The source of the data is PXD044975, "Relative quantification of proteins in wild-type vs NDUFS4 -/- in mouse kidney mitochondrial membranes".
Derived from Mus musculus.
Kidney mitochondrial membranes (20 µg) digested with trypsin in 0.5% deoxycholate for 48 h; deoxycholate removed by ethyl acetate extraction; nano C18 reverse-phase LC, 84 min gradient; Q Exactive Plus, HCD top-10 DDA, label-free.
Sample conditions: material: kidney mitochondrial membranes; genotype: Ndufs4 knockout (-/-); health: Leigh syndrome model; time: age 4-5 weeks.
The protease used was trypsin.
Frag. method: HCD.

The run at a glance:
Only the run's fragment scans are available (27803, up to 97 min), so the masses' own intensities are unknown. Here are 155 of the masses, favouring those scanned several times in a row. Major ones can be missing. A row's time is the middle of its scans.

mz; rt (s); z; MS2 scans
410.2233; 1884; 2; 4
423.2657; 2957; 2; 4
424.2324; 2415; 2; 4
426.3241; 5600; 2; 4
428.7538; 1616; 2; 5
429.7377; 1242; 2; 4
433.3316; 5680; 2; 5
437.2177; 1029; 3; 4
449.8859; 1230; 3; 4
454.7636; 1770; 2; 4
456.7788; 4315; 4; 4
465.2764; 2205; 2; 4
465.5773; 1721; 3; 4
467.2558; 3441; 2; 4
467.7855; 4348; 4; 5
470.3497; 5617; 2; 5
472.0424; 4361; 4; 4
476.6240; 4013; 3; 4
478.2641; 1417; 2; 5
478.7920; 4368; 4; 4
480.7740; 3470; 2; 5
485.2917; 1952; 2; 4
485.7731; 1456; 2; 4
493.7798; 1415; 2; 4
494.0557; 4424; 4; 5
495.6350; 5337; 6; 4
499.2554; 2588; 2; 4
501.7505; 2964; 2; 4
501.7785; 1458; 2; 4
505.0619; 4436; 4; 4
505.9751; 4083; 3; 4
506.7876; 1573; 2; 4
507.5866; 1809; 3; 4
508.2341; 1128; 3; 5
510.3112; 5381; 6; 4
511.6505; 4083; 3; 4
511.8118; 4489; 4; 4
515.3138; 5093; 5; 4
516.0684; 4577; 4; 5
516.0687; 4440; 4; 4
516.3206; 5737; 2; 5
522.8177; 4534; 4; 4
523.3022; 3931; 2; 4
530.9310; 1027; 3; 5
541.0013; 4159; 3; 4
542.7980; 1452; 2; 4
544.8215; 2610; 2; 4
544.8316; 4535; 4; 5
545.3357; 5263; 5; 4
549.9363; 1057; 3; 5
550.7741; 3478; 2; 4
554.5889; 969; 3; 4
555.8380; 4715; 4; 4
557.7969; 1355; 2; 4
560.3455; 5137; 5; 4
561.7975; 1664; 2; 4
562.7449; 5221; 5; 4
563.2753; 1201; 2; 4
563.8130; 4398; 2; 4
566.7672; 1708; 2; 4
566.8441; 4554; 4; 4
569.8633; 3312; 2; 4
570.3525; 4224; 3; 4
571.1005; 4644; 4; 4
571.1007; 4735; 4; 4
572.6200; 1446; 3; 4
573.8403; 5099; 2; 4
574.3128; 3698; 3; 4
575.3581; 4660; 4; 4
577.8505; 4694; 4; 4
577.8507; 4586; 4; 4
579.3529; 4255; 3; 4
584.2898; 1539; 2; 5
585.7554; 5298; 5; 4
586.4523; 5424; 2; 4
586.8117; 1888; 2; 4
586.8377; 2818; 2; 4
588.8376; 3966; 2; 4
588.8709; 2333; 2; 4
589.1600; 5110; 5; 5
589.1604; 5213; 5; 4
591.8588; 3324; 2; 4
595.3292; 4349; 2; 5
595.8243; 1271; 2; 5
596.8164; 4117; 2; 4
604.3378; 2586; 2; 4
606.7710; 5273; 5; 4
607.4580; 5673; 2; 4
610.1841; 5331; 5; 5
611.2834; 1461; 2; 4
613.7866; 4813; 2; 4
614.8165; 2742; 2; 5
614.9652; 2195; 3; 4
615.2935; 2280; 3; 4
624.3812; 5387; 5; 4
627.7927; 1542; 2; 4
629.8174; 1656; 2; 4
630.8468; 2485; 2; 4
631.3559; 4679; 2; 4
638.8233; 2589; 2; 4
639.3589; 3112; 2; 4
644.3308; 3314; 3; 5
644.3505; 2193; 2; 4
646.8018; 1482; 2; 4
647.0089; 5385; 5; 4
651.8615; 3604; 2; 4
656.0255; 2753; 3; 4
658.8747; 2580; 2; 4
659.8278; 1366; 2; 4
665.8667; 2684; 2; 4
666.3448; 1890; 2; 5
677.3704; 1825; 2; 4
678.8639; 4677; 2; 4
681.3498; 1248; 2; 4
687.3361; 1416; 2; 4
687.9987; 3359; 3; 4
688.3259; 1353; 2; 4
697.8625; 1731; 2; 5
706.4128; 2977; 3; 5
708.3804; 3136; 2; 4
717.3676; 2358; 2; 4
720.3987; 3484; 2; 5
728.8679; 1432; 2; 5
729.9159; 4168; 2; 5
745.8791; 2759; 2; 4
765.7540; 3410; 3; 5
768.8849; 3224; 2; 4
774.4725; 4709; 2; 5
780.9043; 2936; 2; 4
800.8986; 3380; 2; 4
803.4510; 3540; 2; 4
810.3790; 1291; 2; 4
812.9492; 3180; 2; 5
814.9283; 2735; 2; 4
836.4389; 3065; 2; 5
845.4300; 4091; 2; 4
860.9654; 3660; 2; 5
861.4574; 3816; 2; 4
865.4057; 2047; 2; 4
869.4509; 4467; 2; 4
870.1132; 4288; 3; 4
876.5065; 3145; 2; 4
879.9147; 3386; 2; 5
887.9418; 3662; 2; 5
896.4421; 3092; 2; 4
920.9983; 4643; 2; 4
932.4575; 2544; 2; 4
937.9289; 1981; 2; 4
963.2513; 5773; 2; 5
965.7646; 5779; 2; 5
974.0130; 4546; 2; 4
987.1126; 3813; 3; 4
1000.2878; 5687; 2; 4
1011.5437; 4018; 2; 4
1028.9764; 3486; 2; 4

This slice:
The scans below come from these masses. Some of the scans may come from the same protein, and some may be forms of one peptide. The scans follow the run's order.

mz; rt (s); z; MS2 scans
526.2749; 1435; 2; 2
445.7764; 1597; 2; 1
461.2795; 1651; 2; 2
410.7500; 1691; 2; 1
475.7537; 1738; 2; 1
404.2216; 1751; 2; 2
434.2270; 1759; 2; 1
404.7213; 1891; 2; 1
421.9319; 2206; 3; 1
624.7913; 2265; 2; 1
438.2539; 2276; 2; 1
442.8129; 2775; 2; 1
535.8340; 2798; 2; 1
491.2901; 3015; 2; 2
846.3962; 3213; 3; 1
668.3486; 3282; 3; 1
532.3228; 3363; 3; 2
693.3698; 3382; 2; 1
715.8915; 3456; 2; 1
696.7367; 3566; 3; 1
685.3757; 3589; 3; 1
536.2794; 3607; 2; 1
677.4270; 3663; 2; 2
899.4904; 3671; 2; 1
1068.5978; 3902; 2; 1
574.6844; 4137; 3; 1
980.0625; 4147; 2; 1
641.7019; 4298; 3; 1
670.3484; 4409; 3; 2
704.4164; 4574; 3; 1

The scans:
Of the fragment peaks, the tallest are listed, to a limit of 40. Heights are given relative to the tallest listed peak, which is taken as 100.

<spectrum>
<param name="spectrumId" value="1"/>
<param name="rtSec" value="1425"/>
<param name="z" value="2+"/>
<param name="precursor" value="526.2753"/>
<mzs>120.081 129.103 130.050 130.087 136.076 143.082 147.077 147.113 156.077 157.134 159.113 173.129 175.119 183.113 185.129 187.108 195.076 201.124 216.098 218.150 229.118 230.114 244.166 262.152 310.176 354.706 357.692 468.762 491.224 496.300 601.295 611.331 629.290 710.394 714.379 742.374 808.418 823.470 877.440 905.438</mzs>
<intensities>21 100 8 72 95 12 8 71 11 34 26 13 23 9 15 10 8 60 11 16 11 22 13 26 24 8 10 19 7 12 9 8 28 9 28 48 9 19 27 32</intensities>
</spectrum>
Assignment: DLDRELYK
Est. probability: 0.99
Ions assigned:
147.113: y1
310.176: y2
354.706: y5^2
468.762: y7^2
229.118: b2
629.290: b5
742.374: b6
905.438: b7
129.103: y1-18
130.087: y1-17
201.124: a2
601.295: a5
714.379: a6
877.440: a7
136.076: imm(Y)

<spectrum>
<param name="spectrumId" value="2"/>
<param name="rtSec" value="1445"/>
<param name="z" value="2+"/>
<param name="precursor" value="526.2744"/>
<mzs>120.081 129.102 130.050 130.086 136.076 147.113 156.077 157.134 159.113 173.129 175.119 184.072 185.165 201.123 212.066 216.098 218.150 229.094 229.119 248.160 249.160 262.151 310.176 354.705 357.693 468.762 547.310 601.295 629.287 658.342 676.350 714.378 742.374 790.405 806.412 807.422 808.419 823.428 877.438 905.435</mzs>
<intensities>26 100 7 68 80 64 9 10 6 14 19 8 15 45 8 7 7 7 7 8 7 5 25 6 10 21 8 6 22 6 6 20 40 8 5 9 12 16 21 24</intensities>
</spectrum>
The same precursor as scan 1 and at about the same time. Shared peaks include scan 1's b2, b5, b6, b7, y1, y2, y5^2 and y7^2.
Assignment: DLDRELYK
Est. probability: 0.99
Ions assigned:
147.113: y1
310.176: y2
354.705: y5^2
823.428: y6
468.762: y7^2
229.119: b2
629.287: b5
742.374: b6
905.435: b7
129.102: y1-18
130.086: y1-17
806.412: y6-17
201.123: a2
601.295: a5
714.378: a6
877.438: a7
136.076: imm(Y)

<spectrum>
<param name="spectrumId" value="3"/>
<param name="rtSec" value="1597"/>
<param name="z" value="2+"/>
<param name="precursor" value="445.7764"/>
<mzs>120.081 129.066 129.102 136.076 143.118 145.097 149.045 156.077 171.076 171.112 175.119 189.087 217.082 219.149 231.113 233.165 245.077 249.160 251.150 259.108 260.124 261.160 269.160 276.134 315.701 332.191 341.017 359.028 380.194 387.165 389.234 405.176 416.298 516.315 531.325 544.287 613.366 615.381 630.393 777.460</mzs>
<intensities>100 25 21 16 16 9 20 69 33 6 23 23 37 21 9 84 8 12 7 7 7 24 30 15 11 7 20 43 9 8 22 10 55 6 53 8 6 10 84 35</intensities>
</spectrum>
Assignment: LFVDKIR
Est. probability: 0.99
Ions assigned:
175.119: y1
416.298: y3
531.325: y4
630.393: y5
315.701: y5^2
777.460: y6
389.234: y6^2
261.160: b2
613.366: y5-17
233.165: a2
120.081: imm(F)

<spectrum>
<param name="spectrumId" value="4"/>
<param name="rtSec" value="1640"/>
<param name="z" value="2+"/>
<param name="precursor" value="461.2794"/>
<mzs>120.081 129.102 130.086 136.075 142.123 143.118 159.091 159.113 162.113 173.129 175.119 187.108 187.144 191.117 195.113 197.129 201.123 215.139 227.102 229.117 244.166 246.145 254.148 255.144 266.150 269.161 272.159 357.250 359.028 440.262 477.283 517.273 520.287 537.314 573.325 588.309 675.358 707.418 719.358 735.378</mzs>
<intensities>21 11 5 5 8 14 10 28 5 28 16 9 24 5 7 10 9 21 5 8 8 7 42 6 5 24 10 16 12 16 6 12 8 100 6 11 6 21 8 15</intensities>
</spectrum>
Assignment: LTGIPPAPR
Est. probability: 0.99
Ions assigned:
175.119: y1
440.262: y4
537.314: y5
269.161: y5^2
707.418: y7
215.139: b2
272.159: b3
255.144: y2-17
520.287: y5-17
197.129: b2-18
254.148: b3-18
187.144: a2
244.166: a3
195.113: int. PP
266.150: int. PPA

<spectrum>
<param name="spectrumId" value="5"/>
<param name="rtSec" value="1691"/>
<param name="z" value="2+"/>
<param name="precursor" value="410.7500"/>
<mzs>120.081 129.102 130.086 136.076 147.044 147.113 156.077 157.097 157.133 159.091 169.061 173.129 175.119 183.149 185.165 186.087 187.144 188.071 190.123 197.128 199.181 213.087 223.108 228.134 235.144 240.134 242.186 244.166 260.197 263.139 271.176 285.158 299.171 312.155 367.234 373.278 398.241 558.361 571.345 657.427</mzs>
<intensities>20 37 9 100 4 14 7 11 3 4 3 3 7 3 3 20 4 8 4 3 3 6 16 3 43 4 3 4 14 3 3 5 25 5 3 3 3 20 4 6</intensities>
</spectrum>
Assignment: YVANLIK
Est. probability: 0.99
Ions assigned:
147.113: y1
260.197: y2
373.278: y3
244.166: y4^2
558.361: y5
657.427: y6
263.139: b2
129.102: y1-18
130.086: y1-17
242.186: y2-18
235.144: a2
186.087: int. AN
228.134: int. NL
285.158: int. VAN
299.171: int. ANL
398.241: int. VANL
136.076: imm(Y)

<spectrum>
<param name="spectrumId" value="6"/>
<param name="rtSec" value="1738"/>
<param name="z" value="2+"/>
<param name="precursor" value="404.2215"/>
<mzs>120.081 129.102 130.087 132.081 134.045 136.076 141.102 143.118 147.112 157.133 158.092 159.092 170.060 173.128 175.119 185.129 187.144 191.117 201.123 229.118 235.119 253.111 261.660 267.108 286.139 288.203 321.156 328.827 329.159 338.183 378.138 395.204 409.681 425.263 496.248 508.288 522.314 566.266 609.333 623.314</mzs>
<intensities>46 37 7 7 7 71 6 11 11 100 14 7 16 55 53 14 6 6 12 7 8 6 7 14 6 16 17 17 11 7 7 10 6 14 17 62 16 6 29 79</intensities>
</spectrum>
Assignment: AIDLGYR
Est. probability: 0.99
Ions assigned:
175.119: y1
338.183: y2
395.204: y3
508.288: y4
623.314: y5
185.129: b2
158.092: y1-17
321.156: y2-17
157.133: a2
201.123: int. ID-28
229.118: int. ID
286.139: int. DLG
136.076: imm(Y)

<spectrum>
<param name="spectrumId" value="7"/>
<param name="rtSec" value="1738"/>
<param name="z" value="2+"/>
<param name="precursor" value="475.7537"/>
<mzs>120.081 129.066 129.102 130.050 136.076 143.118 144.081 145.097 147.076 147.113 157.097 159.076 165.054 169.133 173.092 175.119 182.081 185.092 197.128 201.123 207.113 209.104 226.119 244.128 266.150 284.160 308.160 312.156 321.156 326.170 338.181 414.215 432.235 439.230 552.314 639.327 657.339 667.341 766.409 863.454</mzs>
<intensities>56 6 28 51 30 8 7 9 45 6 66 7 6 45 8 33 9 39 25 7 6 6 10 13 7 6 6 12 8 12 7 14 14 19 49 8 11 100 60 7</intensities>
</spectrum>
Assignment: SPVDLTYR
Est. probability: 0.90
Ions assigned:
175.119: y1
338.181: y2
439.230: y3
552.314: y4
667.341: y5
766.409: y6
432.235: y7^2
185.092: b2
284.160: b3
321.156: y2-17
266.150: b3-18
157.097: a2
169.133: int. PV-28
197.128: int. PV
312.156: int. PVD
136.076: imm(Y)

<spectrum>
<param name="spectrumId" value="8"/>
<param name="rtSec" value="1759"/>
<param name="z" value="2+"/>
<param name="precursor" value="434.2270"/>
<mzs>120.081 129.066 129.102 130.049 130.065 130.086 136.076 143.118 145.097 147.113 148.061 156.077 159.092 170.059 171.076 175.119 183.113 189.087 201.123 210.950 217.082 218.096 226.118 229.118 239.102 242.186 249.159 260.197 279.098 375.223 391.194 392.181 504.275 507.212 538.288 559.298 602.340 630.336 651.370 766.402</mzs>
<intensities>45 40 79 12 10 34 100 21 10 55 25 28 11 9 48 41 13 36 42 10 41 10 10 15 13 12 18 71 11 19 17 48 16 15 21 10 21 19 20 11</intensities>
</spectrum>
Assignment: TDLYDIK
Est. probability: 0.99
Ions assigned:
147.113: y1
260.197: y2
375.223: y3
538.288: y4
651.370: y5
766.402: y6
217.082: b2
129.102: y1-18
130.086: y1-17
242.186: y2-18
189.087: a2
392.181: int. DLY
507.212: int. DLYD
136.076: imm(Y)

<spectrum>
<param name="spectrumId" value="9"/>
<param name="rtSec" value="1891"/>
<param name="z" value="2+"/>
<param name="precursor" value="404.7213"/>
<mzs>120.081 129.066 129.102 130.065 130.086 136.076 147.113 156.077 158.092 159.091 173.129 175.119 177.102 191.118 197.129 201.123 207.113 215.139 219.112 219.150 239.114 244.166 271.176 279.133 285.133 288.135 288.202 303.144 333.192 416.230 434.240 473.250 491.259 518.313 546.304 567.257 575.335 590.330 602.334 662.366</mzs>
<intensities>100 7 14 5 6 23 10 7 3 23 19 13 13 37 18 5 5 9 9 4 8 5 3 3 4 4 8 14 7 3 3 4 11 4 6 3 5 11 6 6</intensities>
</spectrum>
Assignment: AFVGTWK
Est. probability: 0.99
Ions assigned:
147.113: y1
333.192: y2
434.240: y3
491.259: y4
590.330: y5
219.112: b2
129.102: y1-18
130.086: y1-17
416.230: y3-18
473.250: y4-18
191.118: a2
288.135: int. TW
120.081: imm(F)
159.091: imm(W)

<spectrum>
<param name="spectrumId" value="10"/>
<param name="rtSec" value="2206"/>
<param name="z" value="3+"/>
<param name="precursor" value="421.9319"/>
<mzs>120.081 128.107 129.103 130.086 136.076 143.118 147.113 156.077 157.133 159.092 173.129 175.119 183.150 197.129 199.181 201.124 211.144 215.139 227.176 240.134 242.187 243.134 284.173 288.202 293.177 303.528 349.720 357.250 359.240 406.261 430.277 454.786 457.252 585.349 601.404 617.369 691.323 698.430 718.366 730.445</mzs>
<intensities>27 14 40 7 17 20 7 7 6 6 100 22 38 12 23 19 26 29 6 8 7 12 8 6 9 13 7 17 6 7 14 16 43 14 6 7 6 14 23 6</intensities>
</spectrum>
Assignment: ELLPLIKPQGR
Est. probability: 0.99
Ions assigned:
175.119: y1
457.252: y4
585.349: y5
293.177: y5^2
698.430: y6
349.720: y6^2
406.261: y7^2
454.786: y8^2
303.528: y8^3
243.134: b2
215.139: a2

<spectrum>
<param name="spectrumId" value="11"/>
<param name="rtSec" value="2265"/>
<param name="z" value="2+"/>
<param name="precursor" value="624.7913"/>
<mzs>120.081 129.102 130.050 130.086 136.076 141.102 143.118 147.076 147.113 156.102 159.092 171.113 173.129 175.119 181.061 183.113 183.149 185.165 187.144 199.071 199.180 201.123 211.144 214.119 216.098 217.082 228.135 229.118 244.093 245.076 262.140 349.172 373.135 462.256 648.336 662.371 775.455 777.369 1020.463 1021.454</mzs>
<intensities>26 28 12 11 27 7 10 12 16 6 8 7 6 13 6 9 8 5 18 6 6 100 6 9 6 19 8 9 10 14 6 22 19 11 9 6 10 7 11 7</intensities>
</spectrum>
Assignment: DINEEWISDK
Est. probability: 0.99
Ions assigned:
147.113: y1
262.140: y2
349.172: y3
462.256: y4
648.336: y5
1020.463: y8
229.118: b2
129.102: y1-18
130.086: y1-17
201.123: a2
373.135: int. NEE
159.092: imm(W)

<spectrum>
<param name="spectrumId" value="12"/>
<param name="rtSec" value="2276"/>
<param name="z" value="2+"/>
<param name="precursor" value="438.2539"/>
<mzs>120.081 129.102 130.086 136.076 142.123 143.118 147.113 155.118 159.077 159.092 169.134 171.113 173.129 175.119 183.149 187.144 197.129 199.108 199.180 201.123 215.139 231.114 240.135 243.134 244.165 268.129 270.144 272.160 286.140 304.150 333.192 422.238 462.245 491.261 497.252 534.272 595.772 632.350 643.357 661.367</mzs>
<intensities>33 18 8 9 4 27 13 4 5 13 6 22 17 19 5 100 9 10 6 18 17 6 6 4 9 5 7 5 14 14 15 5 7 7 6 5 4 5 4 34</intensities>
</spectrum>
Assignment: TLGLGTWK
Est. probability: 0.99
Ions assigned:
147.113: y1
333.192: y2
491.261: y4
661.367: y6
215.139: b2
272.160: b3
129.102: y1-18
130.086: y1-17
643.357: y6-18
197.129: b2-18
187.144: a2
244.165: a3
143.118: int. LG-28
159.077: int. GT
171.113: int. LG
159.092: imm(W)

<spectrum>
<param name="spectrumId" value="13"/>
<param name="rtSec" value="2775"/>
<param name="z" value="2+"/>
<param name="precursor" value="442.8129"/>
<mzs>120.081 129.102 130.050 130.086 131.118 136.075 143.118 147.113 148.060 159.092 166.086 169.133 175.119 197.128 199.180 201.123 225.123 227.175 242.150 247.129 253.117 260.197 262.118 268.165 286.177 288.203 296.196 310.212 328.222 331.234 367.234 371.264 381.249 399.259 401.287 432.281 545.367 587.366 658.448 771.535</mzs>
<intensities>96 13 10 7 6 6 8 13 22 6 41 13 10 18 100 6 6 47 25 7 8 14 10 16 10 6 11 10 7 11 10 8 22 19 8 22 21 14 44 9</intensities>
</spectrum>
Assignment: LLILTAIK
Est. probability: 0.99
Ions assigned:
147.113: y1
260.197: y2
331.234: y3
432.281: y4
545.367: y5
658.448: y6
771.535: y7
227.175: b2
129.102: y1-18
130.086: y1-17
199.180: a2
268.165: int. LTA-18
286.177: int. LTA
310.212: int. ILT-18
328.222: int. ILT
399.259: int. ILTA

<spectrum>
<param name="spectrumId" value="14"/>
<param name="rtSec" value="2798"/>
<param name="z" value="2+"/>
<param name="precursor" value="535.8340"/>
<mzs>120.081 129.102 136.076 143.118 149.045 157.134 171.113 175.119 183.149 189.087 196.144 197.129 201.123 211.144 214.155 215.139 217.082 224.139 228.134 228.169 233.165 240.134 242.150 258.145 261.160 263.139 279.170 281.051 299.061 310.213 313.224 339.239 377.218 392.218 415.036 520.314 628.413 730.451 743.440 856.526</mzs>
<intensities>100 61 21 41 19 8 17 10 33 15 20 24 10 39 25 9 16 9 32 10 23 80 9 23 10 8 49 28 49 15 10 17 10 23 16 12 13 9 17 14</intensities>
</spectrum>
Assignment: QLPLVKPYL
Est. probability: 0.60
Could also be: something unlisted [0.40]
Ions assigned:
392.218: y3
520.314: y4
242.150: b2
224.139: b2-18
214.155: a2
136.076: imm(Y)

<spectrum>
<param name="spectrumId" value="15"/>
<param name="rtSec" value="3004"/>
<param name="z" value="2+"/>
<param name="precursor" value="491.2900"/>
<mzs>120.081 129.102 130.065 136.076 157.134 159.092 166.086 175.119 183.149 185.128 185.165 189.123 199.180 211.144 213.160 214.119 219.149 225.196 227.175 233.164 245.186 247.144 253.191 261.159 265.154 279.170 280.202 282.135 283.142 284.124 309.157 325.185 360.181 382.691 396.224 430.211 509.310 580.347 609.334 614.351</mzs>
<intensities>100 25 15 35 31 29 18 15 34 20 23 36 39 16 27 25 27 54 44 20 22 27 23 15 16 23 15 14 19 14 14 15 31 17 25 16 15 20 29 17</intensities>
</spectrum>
Assignment: VNPLGGAIALG
Est. probability: 0.65
Could also be: something unlisted [0.35]
Ions assigned:
189.123: y2
214.119: b2
609.334: b7

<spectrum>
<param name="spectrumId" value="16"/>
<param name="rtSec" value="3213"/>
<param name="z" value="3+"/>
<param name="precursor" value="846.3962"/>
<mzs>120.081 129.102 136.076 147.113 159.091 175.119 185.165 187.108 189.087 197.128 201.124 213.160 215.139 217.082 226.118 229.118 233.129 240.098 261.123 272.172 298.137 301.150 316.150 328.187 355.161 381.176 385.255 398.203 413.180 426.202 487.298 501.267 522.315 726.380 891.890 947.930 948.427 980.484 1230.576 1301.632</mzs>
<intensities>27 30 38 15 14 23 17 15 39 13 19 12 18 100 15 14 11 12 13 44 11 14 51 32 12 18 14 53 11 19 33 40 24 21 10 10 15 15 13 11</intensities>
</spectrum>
Assignment: SEVLDVLSDYDASYNTQDHLPR
Est. probability: 0.90
Ions assigned:
175.119: y1
272.172: y2
385.255: y3
522.315: y4
980.484: y8
1230.576: y10
1301.632: y11
947.930: y16^2
217.082: b2
316.150: b3
298.137: b3-18
189.087: a2
185.165: int. VL-28
201.124: int. LS
213.160: int. VL
229.118: int. EV
328.187: int. VLD
136.076: imm(Y)
948.427: y16^2 iso1

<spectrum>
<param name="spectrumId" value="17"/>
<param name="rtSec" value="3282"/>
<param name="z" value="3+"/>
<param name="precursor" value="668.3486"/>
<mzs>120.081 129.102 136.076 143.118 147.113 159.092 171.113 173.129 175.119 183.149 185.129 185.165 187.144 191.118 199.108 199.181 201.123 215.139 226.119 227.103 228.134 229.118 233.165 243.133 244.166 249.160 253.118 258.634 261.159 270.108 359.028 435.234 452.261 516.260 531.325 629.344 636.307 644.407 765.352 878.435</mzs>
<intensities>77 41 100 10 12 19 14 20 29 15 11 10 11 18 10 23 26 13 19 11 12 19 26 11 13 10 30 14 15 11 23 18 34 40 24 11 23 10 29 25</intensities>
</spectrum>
Assignment: KDPELWGSVLLESNPYR
Est. probability: 0.90
Ions assigned:
175.119: y1
435.234: y3
636.307: y5
765.352: y6
878.435: y7
226.119: b2-18
227.103: b2-17
136.076: imm(Y)
159.092: imm(W)

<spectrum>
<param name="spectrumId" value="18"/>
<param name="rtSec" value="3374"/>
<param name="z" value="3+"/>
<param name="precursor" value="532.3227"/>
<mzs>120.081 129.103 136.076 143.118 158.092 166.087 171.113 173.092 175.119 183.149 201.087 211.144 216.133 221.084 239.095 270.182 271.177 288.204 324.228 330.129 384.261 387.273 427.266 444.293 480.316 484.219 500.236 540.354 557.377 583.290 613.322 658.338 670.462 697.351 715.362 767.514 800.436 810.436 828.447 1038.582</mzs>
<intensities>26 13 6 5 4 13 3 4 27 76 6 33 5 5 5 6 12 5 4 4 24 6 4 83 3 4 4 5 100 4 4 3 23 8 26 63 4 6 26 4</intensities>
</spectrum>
Assignment: SKAEELGLPILGVLR
Est. probability: 0.98
Ions assigned:
175.119: y1
288.204: y2
387.273: y3
444.293: y4
557.377: y5
670.462: y6
767.514: y7
384.261: y7^2
216.133: b2
658.338: b6
715.362: b7
828.447: b8
1038.582: b10
158.092: y1-17
271.177: y2-17
427.266: y4-17
540.354: y5-17
697.351: b7-18
810.436: b8-18
143.118: int. LG-28
171.113: int. LG
173.092: int. AE-28
183.149: int. LP-28
201.087: int. AE
211.144: int. LP
270.182: int. LGV
324.228: int. LPI
330.129: int. AEE
480.316: int. PILGV

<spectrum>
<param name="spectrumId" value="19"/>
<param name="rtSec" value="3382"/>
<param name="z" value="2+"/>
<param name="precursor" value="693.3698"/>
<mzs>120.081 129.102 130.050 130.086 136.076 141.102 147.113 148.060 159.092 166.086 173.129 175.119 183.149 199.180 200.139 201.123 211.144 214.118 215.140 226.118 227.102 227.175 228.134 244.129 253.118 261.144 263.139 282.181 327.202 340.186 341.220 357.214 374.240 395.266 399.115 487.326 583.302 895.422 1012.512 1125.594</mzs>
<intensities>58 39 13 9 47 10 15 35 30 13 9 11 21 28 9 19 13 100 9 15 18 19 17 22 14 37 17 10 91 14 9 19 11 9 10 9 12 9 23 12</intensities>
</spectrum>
Assignment: KDPELWGSVLLE
Est. probability: 0.90
Ions assigned:
148.060: y1
261.144: y2
244.129: b2
583.302: b5
1012.512: b9
1125.594: b10
130.050: y1-18
226.118: b2-18
227.102: b2-17
895.422: b8-18
340.186: int. PEL
357.214: int. GSVL
159.092: imm(W)

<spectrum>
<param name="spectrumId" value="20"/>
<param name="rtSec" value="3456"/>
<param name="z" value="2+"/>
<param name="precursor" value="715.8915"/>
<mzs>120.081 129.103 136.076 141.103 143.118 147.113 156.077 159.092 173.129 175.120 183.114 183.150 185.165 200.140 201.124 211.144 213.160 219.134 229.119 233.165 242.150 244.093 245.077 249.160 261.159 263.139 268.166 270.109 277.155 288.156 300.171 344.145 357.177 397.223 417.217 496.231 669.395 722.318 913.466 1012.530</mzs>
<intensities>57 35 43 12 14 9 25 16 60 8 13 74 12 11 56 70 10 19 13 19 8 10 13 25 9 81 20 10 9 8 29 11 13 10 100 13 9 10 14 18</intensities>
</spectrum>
Assignment: AKNEILDEVISLS
Est. probability: 0.85
Could also be: something unlisted [0.15]
Ions assigned:
219.134: y2
200.140: b2
669.395: b6
913.466: b8
1012.530: b9
201.124: y2-18
288.156: y3-18
183.114: b2-17

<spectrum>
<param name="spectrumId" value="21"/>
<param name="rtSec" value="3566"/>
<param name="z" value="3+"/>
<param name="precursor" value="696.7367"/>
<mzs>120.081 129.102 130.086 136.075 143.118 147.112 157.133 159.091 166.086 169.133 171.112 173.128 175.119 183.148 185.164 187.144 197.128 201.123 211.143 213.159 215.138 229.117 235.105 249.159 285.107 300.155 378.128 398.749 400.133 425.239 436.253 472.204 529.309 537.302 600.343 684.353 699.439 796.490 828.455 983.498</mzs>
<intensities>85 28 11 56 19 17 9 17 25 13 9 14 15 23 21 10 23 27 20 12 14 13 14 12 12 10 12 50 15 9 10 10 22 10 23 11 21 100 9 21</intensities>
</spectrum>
Assignment: LVN[+0.9840]QEVLADPLVPPQLTIK
Est. probability: 0.80
Could also be: LVNQ[+0.9840]EVLADPLVPPQLTIK [0.05]; something unlisted [0.15]
The doubt is over which residue is modified.
Ions assigned (top candidate):
147.112: y1
699.439: y6
796.490: y7
398.749: y7^2
213.159: b2
684.353: b6
983.498: b9
129.102: y1-18
130.086: y1-17
185.164: a2
300.155: int. LAD
425.239: int. DPLV
436.253: int. PPQL
472.204: int. VN[+0.9840]QE
537.302: int. PPQLT

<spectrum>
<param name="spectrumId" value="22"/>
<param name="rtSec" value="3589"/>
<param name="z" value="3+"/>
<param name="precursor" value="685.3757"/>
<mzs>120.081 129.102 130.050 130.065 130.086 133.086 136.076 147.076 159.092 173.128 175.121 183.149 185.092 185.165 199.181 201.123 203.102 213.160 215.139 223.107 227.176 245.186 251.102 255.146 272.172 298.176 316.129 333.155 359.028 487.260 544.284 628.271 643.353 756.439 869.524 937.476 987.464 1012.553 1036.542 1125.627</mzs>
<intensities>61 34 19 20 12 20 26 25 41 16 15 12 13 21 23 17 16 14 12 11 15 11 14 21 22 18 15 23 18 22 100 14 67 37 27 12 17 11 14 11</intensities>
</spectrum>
Assignment: TTIAGVEEADVVLLVGTNPR
Est. probability: 0.90
Ions assigned:
175.121: y1
272.172: y2
487.260: y4
544.284: y5
643.353: y6
756.439: y7
869.524: y8
203.102: b2
987.464: b10
255.146: y2-17
185.092: b2-18
298.176: b3-18
185.165: int. VL-28
199.181: int. LL-28
213.160: int. VL
215.139: int. TI
227.176: int. LL

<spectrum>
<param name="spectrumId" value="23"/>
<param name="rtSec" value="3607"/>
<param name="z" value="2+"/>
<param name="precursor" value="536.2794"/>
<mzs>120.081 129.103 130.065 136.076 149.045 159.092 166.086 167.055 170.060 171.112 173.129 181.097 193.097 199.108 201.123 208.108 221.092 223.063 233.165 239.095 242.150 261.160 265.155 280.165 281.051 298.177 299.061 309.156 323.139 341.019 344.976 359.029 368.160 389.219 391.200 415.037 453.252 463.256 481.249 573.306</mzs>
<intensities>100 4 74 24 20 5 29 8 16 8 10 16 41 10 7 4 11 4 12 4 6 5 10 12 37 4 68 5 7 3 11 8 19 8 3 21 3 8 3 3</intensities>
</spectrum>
Assignment: GYFIQPTVF
Est. probability: 0.99
Ions assigned:
166.086: y1
265.155: y2
463.256: y4
221.092: b2
368.160: b3
481.249: b4
573.306: y5-18
193.097: a2
453.252: a4
280.165: int. PTV-18
298.177: int. PTV
389.219: int. FIQ
120.081: imm(F)
136.076: imm(Y)

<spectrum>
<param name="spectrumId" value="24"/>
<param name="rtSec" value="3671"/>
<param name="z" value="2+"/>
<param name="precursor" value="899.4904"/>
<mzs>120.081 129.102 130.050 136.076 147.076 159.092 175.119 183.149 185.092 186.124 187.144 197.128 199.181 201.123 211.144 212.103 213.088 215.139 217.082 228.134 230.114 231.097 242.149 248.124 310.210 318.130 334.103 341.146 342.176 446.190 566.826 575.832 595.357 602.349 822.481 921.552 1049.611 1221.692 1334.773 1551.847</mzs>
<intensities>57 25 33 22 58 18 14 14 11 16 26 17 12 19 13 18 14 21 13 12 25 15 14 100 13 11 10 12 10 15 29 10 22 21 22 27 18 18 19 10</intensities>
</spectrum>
Assignment: RPLIDQVVQTALSETQ
Est. probability: 0.99
Ions assigned:
147.076: y1
248.124: y2
595.357: b5
822.481: b7
921.552: b8
1049.611: b9
575.832: b10^2
1221.692: b11
1334.773: b12
130.050: y1-17
230.114: y2-18
231.097: y2-17
446.190: y4-18
566.826: b10-18^2
602.349: b11-18^2
183.149: int. PL-28
201.123: int. LS
211.144: int. PL
217.082: int. SE
228.134: int. QV
318.130: int. SET

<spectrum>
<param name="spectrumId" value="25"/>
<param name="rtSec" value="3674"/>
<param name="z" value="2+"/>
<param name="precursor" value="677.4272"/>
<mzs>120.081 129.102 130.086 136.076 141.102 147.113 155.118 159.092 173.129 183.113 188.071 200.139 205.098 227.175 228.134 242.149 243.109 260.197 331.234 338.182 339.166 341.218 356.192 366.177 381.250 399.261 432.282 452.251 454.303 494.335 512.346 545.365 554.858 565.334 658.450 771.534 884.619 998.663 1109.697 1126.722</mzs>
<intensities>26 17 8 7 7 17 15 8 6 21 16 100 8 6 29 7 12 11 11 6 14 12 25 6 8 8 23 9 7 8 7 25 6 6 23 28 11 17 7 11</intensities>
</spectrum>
Compared with scan 13, this peptide measures about 469.23 Da heavier. Recurring here: that scan's y1, y2, y3, y4, y5, y6 and y7.
Assignment: NLQNLLILTAIK
Est. probability: 0.99
Ions assigned:
147.113: y1
260.197: y2
331.234: y3
432.282: y4
545.365: y5
658.450: y6
771.534: y7
884.619: y8
998.663: y9
1126.722: y10
228.134: b2
356.192: b3
129.102: y1-18
130.086: y1-17
1109.697: y10-17
554.858: y10-18^2
338.182: b3-18
339.166: b3-17
200.139: a2
227.175: int. LL
242.149: int. LQ
243.109: int. QN
341.218: int. NLL
399.261: int. ILTA
454.303: int. NLLI

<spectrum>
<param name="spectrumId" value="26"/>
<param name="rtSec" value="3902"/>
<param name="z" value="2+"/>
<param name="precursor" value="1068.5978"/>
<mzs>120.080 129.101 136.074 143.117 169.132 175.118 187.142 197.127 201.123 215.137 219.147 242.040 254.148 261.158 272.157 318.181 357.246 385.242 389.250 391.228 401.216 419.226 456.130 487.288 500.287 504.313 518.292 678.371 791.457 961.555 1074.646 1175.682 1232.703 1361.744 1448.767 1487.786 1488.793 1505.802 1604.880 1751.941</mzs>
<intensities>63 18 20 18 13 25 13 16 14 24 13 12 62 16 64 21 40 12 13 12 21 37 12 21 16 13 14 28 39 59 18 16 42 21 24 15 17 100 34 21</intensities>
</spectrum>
Assignment: LTGLFVGSEGTLGIITSTTLR
Est. probability: 0.99
Ions assigned:
175.118: y1
389.250: y3
678.371: y6
791.457: y7
961.555: y9
1074.646: y10
1175.682: y11
1232.703: y12
1361.744: y13
1448.767: y14
1505.802: y15
1604.880: y16
1751.941: y17
215.137: b2
272.157: b3
385.242: b4
1487.786: y15-18
1488.793: y15-17
197.127: b2-18
254.148: b3-18
187.142: a2
357.246: a4
261.158: int. LF
318.181: int. GLF
419.226: int. TGLF
120.080: imm(F)

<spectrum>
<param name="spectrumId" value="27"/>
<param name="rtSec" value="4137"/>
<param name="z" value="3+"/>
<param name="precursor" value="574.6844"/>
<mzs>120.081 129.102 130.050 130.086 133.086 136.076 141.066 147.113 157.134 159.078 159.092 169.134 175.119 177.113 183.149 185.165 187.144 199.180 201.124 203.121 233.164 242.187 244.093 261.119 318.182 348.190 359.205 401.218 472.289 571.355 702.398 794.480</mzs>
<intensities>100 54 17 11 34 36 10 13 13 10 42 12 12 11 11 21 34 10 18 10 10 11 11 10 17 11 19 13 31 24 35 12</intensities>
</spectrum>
Assignment: KPLLLNDLLMVLSPR
Est. probability: 0.90
Ions assigned:
175.119: y1
359.205: y3
472.289: y4
571.355: y5
702.398: y6
794.480: b7

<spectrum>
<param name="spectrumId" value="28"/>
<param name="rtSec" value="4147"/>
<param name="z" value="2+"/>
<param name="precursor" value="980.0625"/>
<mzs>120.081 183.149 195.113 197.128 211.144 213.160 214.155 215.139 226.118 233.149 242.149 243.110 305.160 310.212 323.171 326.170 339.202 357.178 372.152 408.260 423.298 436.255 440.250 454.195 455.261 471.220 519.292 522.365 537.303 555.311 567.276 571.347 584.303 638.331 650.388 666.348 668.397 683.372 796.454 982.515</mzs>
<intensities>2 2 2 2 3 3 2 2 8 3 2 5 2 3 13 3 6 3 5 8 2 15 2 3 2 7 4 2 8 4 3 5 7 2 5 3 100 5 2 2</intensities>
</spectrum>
Assignment: LVNQEVLADPLVPPQLTI
Est. probability: 0.99
Ions assigned:
233.149: y2
571.347: y5
668.397: y6
213.160: b2
455.261: b4
584.303: b5
683.372: b6
796.454: b7
982.515: b9
215.139: y2-18
650.388: y6-18
567.276: b5-17
666.348: b6-17
183.149: int. PL-28
195.113: int. PP
197.128: int. VP
211.144: int. PL
214.155: int. QL-28
226.118: int. PQ
242.149: int. QL
243.110: int. NQ
310.212: int. PLV
323.171: int. PPQ
326.170: int. DPL
339.202: int. PQL
357.178: int. QEV
372.152: int. NQE
436.255: int. PPQL
440.250: int. PQLT
471.220: int. VNQE
537.303: int. PPQLT

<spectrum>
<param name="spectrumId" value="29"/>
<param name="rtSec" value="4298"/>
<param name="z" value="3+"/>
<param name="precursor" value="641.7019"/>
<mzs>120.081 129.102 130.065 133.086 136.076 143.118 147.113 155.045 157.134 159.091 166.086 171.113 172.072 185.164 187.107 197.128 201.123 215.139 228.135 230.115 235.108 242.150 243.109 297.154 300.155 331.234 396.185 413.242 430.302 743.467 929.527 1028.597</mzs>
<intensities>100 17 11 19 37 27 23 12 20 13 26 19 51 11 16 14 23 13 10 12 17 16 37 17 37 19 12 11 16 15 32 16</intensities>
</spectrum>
Assignment: GNAVAAIAGGLVDAEALVALK
Est. probability: 0.90
Ions assigned:
147.113: y1
331.234: y3
430.302: y4
743.467: y7
929.527: y9
1028.597: y10
172.072: b2
243.109: b3
129.102: y1-18
155.045: b2-17
396.185: b5-17
228.135: int. GGL
242.150: int. AVA
413.242: int. EALV

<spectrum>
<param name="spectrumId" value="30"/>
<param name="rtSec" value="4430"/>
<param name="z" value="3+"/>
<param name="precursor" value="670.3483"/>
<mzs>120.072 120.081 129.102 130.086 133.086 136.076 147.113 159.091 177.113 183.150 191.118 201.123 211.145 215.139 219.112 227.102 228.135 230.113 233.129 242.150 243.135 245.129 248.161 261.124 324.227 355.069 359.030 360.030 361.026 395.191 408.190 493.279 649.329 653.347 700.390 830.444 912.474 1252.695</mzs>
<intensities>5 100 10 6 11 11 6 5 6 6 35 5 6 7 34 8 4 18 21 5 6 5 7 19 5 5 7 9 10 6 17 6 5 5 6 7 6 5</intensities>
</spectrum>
Assignment: FAMPYFIQVMKEYLTK
Est. probability: 0.99
Ions assigned:
147.113: y1
248.161: y2
653.347: y5
912.474: y7
1252.695: y10
700.390: y11^2
830.444: y13^2
219.112: b2
129.102: y1-18
130.086: y1-17
191.118: a2
215.139: int. LT
228.135: int. QV
233.129: int. PY-28
242.150: int. IQ
261.124: int. PY
408.190: int. PYF
649.329: int. PYFIQ
120.081: imm(F)
136.076: imm(Y)

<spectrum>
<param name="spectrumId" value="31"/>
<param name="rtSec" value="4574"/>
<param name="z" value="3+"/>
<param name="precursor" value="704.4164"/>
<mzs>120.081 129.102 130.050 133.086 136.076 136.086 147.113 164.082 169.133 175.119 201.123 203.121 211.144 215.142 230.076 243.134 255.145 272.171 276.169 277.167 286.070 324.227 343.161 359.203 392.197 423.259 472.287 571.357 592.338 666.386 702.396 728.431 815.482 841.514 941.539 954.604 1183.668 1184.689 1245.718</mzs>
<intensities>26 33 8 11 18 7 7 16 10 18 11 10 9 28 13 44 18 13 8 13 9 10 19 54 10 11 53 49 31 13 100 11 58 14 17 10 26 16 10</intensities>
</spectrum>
Compared with scan 27, the neutral mass is about 389.20 Da heavier. Shared peaks include scan 27's y1, y3, y4, y5 and y6. Moved by the same mass: that scan's b7 to 1183.668 (b10 here).
Assignment: LEFKPLLLNDLLMVLSPR
Est. probability: 0.99
Ions assigned:
175.119: y1
272.171: y2
359.203: y3
472.287: y4
571.357: y5
702.396: y6
815.482: y7
243.134: b2
728.431: b6
841.514: b7
954.604: b8
1183.668: b10
592.338: b10^2
255.145: y2-17
215.142: a2
201.123: int. LS
211.144: int. PL
230.076: int. ND
276.169: int. FK
324.227: int. PLL
343.161: int. LND
666.386: int. PLLLND
120.081: imm(F)

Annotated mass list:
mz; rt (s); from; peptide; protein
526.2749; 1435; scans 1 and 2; DLDRELYK; Atp5pf
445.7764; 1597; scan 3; LFVDKIR; Atp5pf
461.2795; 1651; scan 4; LTGIPPAPR; Hspa5 (or a close relative)
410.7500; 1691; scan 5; YVANLIK; Aldh2 (or a close relative)
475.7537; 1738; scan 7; SPVDLTYR; Ndufs1
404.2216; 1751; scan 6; AIDLGYR; Akr1b1
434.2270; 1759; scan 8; TDLYDIK; Cltc
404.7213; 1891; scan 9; AFVGTWK; Fabp4 (or a close relative)
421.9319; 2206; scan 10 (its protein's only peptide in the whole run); ELLPLIKPQGR; Cbr1 (rests on one peptide)
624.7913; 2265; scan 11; DINEEWISDK; Ndufs1
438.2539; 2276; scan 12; TLGLGTWK; Akr1b1
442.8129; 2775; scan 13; LLILTAIK; Cltc
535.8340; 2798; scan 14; QLPLVKPYL (uncertain); Cltc, if the peptide is right
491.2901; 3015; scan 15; VNPLGGAIALG (uncertain); Acaa1a (or a close relative), if the peptide is right
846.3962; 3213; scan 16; SEVLDVLSDYDASYNTQDHLPR; Opa1
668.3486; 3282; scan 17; KDPELWGSVLLESNPYR; Cltc
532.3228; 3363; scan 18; SKAEELGLPILGVLR; Acaa1a (or a close relative)
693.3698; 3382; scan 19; KDPELWGSVLLE; Cltc
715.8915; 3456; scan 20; AKNEILDEVISLS; Opa1
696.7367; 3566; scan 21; LVN[+0.9840]QEVLADPLVPPQLTIK (site uncertain); Ndufs1
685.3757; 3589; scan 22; TTIAGVEEADVVLLVGTNPR; Ndufs1
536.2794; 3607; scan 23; GYFIQPTVF; Aldh2
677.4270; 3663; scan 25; NLQNLLILTAIK; Cltc
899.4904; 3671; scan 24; RPLIDQVVQTALSETQ; Cltc
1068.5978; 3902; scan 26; LTGLFVGSEGTLGIITSTTLR; Ldhd
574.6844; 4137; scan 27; KPLLLNDLLMVLSPR; Cltc
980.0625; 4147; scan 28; LVNQEVLADPLVPPQLTI; Ndufs1
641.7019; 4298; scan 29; GNAVAAIAGGLVDAEALVALK; Ndufs1
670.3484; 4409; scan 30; FAMPYFIQVMKEYLTK; Cltc
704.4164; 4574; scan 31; LEFKPLLLNDLLMVLSPR; Cltc

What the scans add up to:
- Scans 1, 2 and 3: 2 peptides of ATP synthase peripheral stalk subunit F6, mitochondrial (Atp5pf, P97450). These scans cover residues 42-48 and 70-77 of its 108 residues.
- Scans 5 and 23: 2 peptides of Aldehyde dehydrogenase, mitochondrial (Aldh2, P47738). These scans cover residues 222-228 and 397-405 of its 519 residues. 1 of the peptides could also come from a close relative.
- Scans 6 and 12: 2 peptides of Aldo-keto reductase family 1 member B1 (Akr1b1, P45376). These scans cover residues 15-22 and 35-41 of its 316 residues.
- Scans 7, 11, 21, 22, 28 and 29: 6 peptides of NADH-ubiquinone oxidoreductase 75 kDa subunit, mitochondrial (Ndufs1, Q91VD9). These scans cover residues 280-289, 335-355, 389-408, 434-441 and 674-692 of its 727 residues.
- Scans 8, 13, 17, 19, 24, 25, 27, 30 and 31: 9 peptides of Clathrin heavy chain 1 (Cltc, Q68FD5). These scans cover residues 631-637, 951-983, 1023-1034, 1412-1429 and 1594-1609 of its 1675 residues. Scan 14 may belong here too.
- Scans 16 and 20: 2 peptides of Dynamin-like GTPase OPA1, mitochondrial (Opa1, P58281). These scans cover residues 269-290 and 597-609 of its 960 residues.